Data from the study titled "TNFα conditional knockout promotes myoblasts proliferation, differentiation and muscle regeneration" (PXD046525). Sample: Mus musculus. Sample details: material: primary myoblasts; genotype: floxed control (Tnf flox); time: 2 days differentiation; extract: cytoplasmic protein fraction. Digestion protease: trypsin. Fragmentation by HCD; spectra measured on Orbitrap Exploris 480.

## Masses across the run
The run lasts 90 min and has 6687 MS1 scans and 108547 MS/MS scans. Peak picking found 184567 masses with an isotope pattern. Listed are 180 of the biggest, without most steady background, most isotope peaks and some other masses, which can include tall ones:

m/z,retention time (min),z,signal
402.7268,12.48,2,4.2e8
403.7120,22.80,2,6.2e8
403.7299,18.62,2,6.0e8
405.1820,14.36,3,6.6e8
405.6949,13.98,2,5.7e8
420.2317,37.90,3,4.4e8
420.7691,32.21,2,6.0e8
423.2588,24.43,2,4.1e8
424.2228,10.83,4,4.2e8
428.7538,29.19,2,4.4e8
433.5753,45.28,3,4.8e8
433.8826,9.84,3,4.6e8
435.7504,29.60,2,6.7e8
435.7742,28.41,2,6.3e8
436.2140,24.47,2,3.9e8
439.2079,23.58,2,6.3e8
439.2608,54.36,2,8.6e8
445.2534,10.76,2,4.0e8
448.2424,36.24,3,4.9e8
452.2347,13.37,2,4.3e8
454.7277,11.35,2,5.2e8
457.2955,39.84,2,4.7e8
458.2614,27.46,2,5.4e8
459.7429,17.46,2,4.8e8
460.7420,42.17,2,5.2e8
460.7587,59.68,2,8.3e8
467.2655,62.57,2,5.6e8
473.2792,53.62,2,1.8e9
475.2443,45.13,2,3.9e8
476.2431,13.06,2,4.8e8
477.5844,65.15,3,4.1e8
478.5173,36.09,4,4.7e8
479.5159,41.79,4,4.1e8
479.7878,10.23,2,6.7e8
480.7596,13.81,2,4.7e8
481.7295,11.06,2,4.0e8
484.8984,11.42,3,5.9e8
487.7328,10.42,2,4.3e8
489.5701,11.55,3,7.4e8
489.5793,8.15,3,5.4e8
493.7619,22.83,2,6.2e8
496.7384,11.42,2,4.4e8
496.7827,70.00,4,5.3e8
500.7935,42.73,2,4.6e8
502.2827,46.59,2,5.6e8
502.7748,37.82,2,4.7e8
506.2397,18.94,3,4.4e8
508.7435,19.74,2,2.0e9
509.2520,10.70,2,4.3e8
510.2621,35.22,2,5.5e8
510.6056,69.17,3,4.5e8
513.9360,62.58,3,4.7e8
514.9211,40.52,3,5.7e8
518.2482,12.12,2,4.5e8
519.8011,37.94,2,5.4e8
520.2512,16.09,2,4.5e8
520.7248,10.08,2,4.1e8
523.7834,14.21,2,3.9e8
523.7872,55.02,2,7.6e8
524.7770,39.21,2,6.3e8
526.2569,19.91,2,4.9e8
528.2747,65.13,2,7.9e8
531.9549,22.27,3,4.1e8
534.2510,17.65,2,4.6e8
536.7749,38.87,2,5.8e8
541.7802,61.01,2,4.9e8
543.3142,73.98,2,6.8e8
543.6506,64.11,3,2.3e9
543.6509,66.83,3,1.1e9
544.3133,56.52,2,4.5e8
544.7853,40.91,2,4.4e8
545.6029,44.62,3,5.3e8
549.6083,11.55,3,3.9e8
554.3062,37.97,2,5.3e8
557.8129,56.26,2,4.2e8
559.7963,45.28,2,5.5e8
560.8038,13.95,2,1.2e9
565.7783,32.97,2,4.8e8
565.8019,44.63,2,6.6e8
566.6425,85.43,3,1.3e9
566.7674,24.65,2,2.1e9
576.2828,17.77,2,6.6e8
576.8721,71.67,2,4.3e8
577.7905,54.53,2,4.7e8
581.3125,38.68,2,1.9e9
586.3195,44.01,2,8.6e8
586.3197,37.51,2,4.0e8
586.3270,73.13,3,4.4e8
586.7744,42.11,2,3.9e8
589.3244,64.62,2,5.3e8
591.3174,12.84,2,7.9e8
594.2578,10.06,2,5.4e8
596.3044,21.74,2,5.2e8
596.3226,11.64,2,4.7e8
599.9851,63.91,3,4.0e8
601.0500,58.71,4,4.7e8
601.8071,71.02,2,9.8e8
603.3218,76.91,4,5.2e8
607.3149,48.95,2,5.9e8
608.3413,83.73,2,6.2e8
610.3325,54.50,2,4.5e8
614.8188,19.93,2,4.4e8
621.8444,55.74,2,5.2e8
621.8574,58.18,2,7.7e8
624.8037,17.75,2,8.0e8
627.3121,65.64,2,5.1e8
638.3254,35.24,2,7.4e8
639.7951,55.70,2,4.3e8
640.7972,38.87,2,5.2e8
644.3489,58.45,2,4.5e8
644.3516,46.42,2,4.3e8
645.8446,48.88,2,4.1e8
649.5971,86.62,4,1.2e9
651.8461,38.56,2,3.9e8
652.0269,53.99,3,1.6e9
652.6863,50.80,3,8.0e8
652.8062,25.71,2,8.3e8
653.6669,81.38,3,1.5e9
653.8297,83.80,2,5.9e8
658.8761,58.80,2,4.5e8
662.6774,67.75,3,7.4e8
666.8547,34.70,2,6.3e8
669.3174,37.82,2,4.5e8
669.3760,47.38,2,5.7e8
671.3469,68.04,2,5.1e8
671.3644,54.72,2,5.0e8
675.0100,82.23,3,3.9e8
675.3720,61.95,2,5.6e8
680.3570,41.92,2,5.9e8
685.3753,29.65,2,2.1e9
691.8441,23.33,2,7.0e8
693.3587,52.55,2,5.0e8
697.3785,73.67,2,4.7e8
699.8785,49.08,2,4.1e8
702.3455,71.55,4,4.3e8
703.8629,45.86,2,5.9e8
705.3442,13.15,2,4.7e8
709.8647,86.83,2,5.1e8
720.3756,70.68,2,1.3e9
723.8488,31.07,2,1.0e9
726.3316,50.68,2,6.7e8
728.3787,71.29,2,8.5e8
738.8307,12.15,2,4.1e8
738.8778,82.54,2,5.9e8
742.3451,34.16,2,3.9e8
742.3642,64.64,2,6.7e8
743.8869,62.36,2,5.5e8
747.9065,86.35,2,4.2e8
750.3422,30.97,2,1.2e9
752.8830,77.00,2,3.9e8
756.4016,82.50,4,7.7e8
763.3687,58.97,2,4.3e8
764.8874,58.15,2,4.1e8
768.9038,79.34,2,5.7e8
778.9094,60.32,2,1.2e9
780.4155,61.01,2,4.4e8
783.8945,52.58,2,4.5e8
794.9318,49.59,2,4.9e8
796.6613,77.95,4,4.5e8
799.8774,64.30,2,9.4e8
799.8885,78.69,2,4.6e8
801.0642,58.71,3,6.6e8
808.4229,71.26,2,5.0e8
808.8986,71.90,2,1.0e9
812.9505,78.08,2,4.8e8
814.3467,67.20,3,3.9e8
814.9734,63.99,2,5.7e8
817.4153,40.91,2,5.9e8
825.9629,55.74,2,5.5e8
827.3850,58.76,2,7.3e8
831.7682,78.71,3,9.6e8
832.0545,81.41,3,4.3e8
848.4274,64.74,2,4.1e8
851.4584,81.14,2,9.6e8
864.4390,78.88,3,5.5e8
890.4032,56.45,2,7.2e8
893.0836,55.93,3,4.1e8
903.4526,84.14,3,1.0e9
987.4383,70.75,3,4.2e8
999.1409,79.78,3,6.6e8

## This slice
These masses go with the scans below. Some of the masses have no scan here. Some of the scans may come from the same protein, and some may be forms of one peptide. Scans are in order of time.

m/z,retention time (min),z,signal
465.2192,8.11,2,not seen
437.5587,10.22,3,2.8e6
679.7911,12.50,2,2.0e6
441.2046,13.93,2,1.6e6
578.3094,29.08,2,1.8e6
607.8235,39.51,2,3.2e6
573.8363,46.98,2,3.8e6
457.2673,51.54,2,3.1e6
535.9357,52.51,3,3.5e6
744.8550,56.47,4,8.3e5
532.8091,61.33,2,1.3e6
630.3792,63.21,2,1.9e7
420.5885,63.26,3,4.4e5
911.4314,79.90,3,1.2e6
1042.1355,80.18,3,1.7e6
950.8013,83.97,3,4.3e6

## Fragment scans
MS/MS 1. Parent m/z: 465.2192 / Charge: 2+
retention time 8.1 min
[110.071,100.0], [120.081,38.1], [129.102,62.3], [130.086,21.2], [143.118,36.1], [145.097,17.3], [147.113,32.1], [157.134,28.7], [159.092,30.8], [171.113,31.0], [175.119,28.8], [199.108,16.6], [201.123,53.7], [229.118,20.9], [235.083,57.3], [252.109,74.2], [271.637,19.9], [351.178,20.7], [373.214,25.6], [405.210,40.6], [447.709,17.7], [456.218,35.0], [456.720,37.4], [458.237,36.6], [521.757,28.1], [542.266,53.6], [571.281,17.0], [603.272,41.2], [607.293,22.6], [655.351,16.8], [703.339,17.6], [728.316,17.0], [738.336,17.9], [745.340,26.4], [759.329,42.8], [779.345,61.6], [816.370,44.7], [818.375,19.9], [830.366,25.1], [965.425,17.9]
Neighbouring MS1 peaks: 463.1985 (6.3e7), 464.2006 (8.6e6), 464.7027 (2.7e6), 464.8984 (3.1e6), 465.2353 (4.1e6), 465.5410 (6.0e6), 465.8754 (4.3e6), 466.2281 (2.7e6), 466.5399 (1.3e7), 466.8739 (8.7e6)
Explained peaks: a2 (143.118); b2 (171.113); y1 (175.119); precursor-H2O++ (456.218); precursor-H2O++ isotope (456.720); y4 (458.237); y7 (759.329); y8 (830.366)
Possible identities:
#1 VAGEDPEGR [very high, 99%]
Probably mixed in: NHVAGQMLHGGGSK [z=3] - y1 (147.113); b2 (252.109); b3 (351.178); y5 (405.210); y6 (542.266); b6 (607.293); y7 (655.351); b7 (738.336)

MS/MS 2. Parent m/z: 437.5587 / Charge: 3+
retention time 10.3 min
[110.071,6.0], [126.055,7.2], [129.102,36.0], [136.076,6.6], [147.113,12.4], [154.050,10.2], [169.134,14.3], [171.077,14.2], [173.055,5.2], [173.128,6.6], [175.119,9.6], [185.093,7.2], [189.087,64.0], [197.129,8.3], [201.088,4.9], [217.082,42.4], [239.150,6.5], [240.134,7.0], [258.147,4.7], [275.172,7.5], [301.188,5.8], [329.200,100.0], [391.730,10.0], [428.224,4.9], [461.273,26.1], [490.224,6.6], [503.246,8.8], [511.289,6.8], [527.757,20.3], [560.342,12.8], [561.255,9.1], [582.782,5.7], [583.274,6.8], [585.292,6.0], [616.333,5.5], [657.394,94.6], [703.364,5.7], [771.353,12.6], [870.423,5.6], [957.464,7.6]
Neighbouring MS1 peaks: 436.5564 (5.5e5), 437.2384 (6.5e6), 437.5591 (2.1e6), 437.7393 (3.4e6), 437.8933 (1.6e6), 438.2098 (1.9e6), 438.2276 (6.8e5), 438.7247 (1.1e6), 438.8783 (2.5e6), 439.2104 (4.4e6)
Explained peaks: immonium H (110.071); y1 (175.119); b2-H2O (239.150); b2-NH3 (240.134); y9++ (527.757); y10-H2O++ (582.782); y10-NH3++ (583.274); y4 (585.292); y6 (771.353); y7 (870.423); y8 (957.464)
Possible identities:
#1 KQPSVGESHWR [high, 90%]

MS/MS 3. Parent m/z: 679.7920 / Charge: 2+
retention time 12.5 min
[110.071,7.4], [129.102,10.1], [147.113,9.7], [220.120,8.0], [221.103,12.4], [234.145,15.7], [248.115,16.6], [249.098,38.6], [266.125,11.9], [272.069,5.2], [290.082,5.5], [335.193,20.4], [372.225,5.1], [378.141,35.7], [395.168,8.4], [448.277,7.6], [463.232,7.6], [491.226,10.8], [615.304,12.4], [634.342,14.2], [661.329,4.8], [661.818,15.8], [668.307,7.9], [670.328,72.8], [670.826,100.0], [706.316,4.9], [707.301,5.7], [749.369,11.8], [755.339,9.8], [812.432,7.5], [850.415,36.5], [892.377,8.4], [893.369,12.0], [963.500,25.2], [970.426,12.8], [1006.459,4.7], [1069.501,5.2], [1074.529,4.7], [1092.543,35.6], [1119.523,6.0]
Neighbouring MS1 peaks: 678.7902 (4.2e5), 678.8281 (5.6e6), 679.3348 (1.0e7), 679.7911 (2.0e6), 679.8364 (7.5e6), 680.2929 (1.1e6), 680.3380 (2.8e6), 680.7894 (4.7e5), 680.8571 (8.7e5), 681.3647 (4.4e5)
Explained peaks: y1-H2O (129.102); y1 (147.113); b2-H2O (272.069); b2 (290.082); y5 (668.307); y6 (755.339); y8 (970.426); y9 (1069.501)
Possible identities:
#1 EC[Carbamidomethyl]VSQSPTC[Carbamidomethyl]YK [high, 90%]

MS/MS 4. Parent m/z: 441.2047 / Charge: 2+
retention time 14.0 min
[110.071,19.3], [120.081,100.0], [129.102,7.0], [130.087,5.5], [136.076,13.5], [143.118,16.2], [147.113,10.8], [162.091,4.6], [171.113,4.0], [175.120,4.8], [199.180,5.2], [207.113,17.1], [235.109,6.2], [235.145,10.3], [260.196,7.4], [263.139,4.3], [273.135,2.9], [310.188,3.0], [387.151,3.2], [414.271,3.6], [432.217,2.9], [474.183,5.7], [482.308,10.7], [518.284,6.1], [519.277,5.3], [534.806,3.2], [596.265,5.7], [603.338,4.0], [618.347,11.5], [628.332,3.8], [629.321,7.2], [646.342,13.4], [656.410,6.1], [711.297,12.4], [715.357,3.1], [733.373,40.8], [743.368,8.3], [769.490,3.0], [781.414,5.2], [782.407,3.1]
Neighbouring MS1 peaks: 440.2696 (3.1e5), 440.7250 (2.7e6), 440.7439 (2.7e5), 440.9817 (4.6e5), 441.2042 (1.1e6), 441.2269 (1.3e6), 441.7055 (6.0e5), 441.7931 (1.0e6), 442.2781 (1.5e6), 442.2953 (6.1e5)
Explained peaks: immonium Y (136.076); a2 (143.118); b2 (171.113); y1 (175.120); y4 (596.265); y5 (711.297)
Possible identities:
#1 GLDYEER [very low, 35%]

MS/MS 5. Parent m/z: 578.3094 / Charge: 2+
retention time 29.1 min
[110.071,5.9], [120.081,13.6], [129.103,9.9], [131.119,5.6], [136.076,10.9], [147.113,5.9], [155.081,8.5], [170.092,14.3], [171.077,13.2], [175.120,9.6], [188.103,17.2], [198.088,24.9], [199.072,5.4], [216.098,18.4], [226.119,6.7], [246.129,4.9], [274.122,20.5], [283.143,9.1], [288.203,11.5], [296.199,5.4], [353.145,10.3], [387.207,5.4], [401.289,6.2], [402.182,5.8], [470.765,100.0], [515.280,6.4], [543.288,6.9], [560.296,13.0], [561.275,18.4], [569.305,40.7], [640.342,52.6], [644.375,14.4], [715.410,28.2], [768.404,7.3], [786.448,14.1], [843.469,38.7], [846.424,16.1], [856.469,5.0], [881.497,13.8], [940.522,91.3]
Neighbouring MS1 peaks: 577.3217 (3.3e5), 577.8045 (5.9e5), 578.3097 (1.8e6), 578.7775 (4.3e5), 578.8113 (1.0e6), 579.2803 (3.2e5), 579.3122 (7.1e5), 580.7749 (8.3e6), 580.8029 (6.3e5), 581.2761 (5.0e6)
Explained peaks: int PG (155.081); y1 (175.120); a2 (188.103); b2-H2O (198.088); b2-NH3 (199.072); b2 (216.098); int PGA (226.119); y2 (288.203); b4-NH3 (353.145); y3 (401.289); y9++ (470.765); precursor-H2O++ (569.305); y5 (644.375); y6 (715.410); y7 (786.448); y8 (843.469); y9 (940.522)
Possible identities:
#1 QSPGAANELLR [very high, 99%]
Probably mixed in: IC[Carbamidomethyl]LQPPPSSR [z=2] - b2 (274.122); b3 (387.207); y5 (543.288); y6 (640.342); y7 (768.404)

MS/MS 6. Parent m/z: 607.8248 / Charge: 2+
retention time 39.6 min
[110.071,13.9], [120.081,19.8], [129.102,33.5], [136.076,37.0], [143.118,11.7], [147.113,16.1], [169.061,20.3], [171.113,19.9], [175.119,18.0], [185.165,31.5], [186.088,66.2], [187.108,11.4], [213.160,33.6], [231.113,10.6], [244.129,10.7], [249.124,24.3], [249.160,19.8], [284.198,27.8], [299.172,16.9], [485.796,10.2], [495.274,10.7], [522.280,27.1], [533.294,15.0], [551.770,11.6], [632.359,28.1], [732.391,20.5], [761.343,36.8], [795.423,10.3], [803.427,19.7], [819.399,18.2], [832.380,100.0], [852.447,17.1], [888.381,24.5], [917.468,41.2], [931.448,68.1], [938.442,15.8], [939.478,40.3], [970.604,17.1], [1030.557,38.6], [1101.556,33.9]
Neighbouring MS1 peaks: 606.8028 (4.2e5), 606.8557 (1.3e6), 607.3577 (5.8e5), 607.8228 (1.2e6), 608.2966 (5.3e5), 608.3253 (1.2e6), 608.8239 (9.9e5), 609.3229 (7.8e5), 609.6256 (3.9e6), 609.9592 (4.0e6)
Explained peaks: a2 (143.118); b2 (171.113); y1 (175.119); b3 (284.198); y6 (761.343); y7 (832.380); y8 (931.448); y10 (1101.556)
Possible identities:
#1 IGIVANDDLER [very high, 99%]
Probably mixed in: EFSGYVESGLK [z=2] - y1 (147.113); y5 (533.294); y6 (632.359); y7 (795.423); y8 (852.447); y9 (939.478)

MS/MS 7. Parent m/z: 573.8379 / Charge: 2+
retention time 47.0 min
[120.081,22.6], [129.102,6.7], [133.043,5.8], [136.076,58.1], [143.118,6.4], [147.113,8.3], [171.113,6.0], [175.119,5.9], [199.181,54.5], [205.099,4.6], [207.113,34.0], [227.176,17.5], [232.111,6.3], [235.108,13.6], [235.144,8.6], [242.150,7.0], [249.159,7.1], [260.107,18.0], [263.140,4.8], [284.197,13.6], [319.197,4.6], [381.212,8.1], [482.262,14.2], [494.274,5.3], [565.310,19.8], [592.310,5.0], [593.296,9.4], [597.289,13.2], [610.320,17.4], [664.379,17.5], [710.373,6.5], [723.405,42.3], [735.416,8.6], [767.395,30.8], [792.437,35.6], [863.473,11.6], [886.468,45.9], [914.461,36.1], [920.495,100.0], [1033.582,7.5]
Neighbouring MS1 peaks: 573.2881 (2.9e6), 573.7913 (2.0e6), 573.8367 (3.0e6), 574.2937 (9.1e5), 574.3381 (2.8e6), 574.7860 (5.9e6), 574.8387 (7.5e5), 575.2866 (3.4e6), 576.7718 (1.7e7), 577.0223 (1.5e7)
Explained peaks: immonium Y (136.076); int LG-CO (143.118); int LG (171.113); y1 (175.119); a2 (199.181); int AY-CO (207.113); b2 (227.176); int AY (235.108); int LGA (242.150); b3 (284.197); y4 (494.274); y5 (565.310); y6 (664.379); y7 (735.416); y8 (792.437); y9 (863.473); y10 (920.495); y11 (1033.582)
Possible identities:
#1 LLGAGAVAYGVR [very high, 99%]

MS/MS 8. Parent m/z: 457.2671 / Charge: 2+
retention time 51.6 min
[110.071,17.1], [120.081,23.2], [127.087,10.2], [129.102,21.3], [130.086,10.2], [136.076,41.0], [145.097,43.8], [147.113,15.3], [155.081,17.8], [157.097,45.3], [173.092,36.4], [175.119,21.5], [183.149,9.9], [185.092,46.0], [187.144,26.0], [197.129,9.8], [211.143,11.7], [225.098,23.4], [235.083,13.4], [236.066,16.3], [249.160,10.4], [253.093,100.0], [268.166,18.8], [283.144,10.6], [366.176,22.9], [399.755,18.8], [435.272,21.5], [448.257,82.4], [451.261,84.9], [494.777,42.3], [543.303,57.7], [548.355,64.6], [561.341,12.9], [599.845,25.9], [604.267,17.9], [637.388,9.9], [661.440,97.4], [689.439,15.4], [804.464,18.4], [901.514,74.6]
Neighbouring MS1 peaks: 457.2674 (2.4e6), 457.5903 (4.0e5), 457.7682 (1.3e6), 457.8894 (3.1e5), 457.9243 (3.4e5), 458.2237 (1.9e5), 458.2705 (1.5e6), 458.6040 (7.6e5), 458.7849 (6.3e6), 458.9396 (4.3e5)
Explained peaks: immonium H (110.071); immonium F (120.081); y1 (175.119); a2 (225.098); b2-H2O (235.083); b2 (253.093); b3 (366.176); y6++ (399.755); y3 (435.272); precursor-H2O++ (448.257); y4 (548.355); y5 (661.440)
Possible identities:
#1 DHLLFLR [very high, 98%]

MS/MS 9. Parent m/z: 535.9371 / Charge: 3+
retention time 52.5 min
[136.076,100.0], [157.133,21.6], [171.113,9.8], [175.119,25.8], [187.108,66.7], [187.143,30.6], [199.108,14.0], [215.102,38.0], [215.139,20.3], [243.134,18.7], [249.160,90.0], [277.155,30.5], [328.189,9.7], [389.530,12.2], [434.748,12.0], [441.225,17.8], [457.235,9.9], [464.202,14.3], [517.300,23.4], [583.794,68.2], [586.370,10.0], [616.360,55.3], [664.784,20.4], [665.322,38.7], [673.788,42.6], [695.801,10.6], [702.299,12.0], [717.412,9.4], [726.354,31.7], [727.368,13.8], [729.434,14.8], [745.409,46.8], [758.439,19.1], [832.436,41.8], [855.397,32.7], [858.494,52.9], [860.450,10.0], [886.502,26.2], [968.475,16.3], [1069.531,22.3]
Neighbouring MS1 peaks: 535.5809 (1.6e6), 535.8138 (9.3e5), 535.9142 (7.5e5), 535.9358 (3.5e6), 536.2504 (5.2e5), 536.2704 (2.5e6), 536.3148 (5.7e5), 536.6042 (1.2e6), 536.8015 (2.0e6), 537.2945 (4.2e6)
Explained peaks: immonium Y (136.076); int GL (171.113); y1 (175.119); int TI-CO (187.143); int PT (199.108); int TI (215.139); int IE (243.134); a2 (249.160); b2 (277.155); y10+++ (389.530); y3 (441.225); y10++ (583.794); y11++ (665.322); y6 (726.354); y7 (855.397); y8 (968.475); y9 (1069.531)
Possible identities:
#1 YIYPTIEGLDHER [very high, 99%]
Probably mixed in: DVLEVGELAK [z=2] - b2 (215.102); b3 (328.189); y5 (517.300); y7 (745.409); y8 (858.494)

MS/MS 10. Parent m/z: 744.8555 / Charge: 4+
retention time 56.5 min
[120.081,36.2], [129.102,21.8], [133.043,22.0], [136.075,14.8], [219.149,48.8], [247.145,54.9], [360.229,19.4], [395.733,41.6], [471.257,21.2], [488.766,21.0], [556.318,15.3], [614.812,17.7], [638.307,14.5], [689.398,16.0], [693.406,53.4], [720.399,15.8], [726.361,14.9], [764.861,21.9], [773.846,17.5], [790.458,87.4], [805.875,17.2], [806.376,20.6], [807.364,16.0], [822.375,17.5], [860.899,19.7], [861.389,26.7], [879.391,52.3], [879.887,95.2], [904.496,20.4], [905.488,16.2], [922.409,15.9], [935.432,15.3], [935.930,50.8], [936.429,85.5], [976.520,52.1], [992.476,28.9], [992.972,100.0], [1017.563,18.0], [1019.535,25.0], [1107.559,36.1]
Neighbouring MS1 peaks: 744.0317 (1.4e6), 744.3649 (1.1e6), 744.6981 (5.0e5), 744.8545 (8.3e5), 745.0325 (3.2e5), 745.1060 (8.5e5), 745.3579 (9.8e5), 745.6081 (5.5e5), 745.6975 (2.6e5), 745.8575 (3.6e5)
Explained peaks: y1-H2O (129.102); immonium C(cam) (133.043); y8++ (395.733); b9++ (488.766); y12-NH3++ (638.307); y7 (693.406); b6 (720.399); y8 (790.458); y15++ (805.875); y15++ isotope (806.376); b14++ (807.364); y16-H2O++ (860.899); y16-NH3++ (861.389); y9 (904.496); y17++ (935.432); b9 (976.520); y10 (1019.535); b10 (1107.559)
Possible identities:
#1 LENIHLAGQMMQC[Carbamidomethyl]SAC[Carbamidomethyl]LDNPPAGALHK [high, 90%]

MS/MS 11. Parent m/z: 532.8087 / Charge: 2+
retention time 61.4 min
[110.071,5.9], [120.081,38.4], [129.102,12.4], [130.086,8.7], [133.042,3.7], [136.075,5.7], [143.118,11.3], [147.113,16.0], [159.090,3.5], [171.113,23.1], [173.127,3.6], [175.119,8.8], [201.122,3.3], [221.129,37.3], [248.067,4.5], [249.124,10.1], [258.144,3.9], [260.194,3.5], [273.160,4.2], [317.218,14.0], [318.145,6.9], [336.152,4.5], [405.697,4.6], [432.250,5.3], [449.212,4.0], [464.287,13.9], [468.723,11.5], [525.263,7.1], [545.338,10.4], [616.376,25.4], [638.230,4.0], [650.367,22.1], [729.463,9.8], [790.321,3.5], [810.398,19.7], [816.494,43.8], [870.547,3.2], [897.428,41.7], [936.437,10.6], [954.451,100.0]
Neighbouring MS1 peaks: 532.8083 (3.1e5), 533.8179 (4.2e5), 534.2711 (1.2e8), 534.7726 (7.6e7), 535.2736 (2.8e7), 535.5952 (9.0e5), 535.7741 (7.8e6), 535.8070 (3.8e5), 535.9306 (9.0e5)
Explained peaks: immonium F (120.081); y1 (175.119); a2 (221.129); b2 (249.124); int SAV (258.144); b3-H2O (318.145); b3 (336.152); y4 (432.250); y5 (545.338); y6 (616.376); y7 (729.463); y8 (816.494)
Possible identities:
#1 TFSIALSAVR [very high, 99%]

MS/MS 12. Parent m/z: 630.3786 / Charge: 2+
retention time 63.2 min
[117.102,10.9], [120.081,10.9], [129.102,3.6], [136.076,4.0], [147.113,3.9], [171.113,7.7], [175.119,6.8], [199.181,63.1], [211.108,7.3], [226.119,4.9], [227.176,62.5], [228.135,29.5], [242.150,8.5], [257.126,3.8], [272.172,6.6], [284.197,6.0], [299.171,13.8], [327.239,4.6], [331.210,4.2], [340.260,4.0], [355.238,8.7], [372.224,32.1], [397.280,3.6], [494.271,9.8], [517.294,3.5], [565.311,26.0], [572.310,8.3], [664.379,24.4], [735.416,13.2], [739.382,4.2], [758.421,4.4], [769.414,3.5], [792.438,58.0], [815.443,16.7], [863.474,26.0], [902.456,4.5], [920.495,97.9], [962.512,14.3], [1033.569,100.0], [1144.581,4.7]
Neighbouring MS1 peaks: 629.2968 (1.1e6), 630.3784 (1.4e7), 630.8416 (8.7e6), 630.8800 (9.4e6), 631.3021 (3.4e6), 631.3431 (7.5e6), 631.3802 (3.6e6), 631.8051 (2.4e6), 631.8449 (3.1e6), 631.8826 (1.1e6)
Compared with scan 7, this peptide measures about 113.08 Da heavier. Shared peaks include scan 7's y1, y4, y5, y6, y7, y8, y9 and y10. Shifted by that mass: scan 7's b3 to 397.280 (b4 here).
Explained peaks: immonium Y (136.076); int LG (171.113); y1 (175.119); a2 (199.181); b2 (227.176); int LGA (242.150); int GAGA (257.126); int LLG (284.197); y3 (331.210); b3 (340.260); b4 (397.280); y4 (494.271); y11++ (517.294); y5 (565.311); y6 (664.379); y7 (735.416); y8 (792.438); y9 (863.474); y10 (920.495)
Possible identities:
#1 LLLGAGAVAYGVR [very high, 99%]
Probably mixed in: VQAFGWSLPQK [z=2] - y1 (147.113); b2 (228.135); b3 (299.171); y3 (372.224); y6 (758.421); y7 (815.443); y8 (962.512)

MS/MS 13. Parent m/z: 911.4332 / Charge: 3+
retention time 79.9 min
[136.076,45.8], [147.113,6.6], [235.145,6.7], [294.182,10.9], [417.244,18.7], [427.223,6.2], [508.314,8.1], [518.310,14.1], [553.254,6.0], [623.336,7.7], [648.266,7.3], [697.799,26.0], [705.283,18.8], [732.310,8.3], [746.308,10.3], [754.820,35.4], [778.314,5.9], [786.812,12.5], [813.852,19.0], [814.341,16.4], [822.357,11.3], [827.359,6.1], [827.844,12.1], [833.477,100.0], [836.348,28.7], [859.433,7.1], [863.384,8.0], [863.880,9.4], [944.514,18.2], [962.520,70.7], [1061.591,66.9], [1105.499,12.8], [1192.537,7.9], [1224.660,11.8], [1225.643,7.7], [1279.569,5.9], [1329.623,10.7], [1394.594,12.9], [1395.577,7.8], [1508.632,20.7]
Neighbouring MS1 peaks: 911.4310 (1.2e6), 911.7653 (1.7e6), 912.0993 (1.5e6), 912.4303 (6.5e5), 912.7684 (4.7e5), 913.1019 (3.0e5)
Explained peaks: immonium Y (136.076); y1 (147.113); y2 (294.182); y7++ (417.244); y4 (508.314); b5 (518.310); b10++ (553.254); y5 (623.336); b13++ (697.799); b14-NH3++ (746.308); b14++ (754.820); b15-NH3++ (827.844); y7 (833.477); b15++ (836.348); b8 (859.433); y8-H2O (944.514); y8 (962.520); y9 (1061.591); b10 (1105.499); b11 (1192.537); y10 (1224.660); b12 (1279.569); b13 (1394.594); b14 (1508.632)
Possible identities:
#1 VPLAHPEDMDSSDNYVEPLDTIFK [very high, 99%]

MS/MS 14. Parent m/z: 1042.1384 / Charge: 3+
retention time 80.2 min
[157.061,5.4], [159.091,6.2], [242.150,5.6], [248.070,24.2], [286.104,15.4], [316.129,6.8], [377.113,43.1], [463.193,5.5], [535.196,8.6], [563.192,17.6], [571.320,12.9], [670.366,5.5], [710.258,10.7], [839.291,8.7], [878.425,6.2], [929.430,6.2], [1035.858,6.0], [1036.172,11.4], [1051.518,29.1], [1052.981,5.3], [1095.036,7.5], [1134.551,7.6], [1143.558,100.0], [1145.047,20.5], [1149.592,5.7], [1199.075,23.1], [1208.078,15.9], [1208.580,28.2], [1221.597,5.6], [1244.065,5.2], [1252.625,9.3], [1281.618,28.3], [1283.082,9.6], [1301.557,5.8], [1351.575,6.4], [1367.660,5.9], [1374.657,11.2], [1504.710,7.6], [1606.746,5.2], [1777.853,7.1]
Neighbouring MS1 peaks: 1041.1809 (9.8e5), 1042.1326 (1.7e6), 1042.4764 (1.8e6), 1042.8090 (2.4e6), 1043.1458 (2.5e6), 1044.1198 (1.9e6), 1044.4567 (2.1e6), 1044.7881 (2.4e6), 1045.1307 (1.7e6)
Explained peaks: immonium W (159.091); b2 (248.070); int EW (316.129); b3 (377.113); a4 (535.196); b4 (563.192); b5 (710.258); b6 (839.291); y7 (878.425); y19++ (1051.518); y20++ (1095.036); y21-H2O++ (1134.551); y21++ (1143.558); y22-H2O++ (1199.075); y22++ (1208.078); y22++ isotope (1208.580); y11 (1252.625); y23++ (1281.618); y12 (1367.660); y24++ (1374.657); y13 (1504.710); y16 (1777.853)
Possible identities:
#1 SC[Carbamidomethyl]EWFEPSPQVTATHDGGFLSLEC[Carbamidomethyl]EIK [high, 90%]

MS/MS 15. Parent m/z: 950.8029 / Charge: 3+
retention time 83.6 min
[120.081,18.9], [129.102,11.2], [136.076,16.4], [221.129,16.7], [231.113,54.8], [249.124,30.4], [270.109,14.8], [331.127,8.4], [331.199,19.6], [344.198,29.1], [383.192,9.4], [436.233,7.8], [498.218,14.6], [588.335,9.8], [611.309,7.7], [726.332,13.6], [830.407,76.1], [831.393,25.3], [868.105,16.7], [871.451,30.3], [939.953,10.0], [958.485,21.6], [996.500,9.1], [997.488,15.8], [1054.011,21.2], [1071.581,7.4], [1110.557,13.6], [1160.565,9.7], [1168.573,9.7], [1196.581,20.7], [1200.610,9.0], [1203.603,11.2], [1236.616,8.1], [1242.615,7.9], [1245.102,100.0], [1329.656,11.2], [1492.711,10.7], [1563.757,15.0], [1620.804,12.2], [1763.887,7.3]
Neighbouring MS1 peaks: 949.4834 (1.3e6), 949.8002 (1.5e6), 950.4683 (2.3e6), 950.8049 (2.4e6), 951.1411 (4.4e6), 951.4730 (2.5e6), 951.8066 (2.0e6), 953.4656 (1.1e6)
Explained peaks: immonium F (120.081); y1-H2O (129.102); immonium Y (136.076); a2 (221.129); b2-H2O (231.113); b2 (249.124); int PGD (270.109); y3 (331.199); b3-H2O (344.198); int LPGD (383.192); y8++ (436.233); int PGDID (498.218); y5 (588.335); int PGDIDI (611.309); y15-NH3++ (830.407); y24+++ (868.105); y8 (871.451); y17++ (939.953); y9 (958.485); y18++ (996.500); y19++ (1054.011); y10 (1071.581); y20++ (1110.557); y22++ (1196.581); y11 (1200.610); y23++ (1245.102); y12 (1329.656); y13 (1492.711); y14 (1563.757); y16 (1763.887)
Possible identities:
#1 FTLPGDIDIDSIAYEELSPADKEPSK [very high, 99%]

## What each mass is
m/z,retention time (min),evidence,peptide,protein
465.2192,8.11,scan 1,VAGEDPEGR,Nbas
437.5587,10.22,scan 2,KQPSVGESHWR,Nbas
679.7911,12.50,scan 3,EC[Carbamidomethyl]VSQSPTC[Carbamidomethyl]YK,Nbas
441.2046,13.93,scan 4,GLDYEER (only a guess),"Phb2, if the peptide is right"
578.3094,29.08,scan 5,QSPGAANELLR,Nbas
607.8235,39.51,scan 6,IGIVANDDLER,Nbas
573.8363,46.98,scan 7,LLGAGAVAYGVR,Phb2
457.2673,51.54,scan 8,DHLLFLR,Nbas
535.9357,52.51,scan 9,YIYPTIEGLDHER,Nbas
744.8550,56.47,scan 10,LENIHLAGQMMQC[Carbamidomethyl]SAC[Carbamidomethyl]LDNPPAGALHK,Nbas
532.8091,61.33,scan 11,TFSIALSAVR,Nbas
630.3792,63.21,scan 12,LLLGAGAVAYGVR,Phb2
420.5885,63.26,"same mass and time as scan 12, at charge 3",LLLGAGAVAYGVR,Phb2
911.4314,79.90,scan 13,VPLAHPEDMDSSDNYVEPLDTIFK,Arhgap5
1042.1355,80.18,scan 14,SC[Carbamidomethyl]EWFEPSPQVTATHDGGFLSLEC[Carbamidomethyl]EIK,Nbas
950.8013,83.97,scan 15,FTLPGDIDIDSIAYEELSPADKEPSK,Nbas

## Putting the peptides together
- Scans 1, 2, 3, 5, 6, 8, 9, 10, 11, 14 and 15: 11 peptides of Neuroblastoma amplified sequence (Nbas, E9Q411). These scans cover residues 57-63, 424-450, 626-651, 944-954, 1085-1095, 1131-1157, 1246-1256, 1270-1278, 1456-1466, 1731-1743 and 2344-2353 of its 2356 residues.
- Scans 7 and 12: 2 peptides of Prohibitin-2 (Phb2, O35129). These scans cover residues 25-37 of its 299 residues. Scan 4 may belong here too.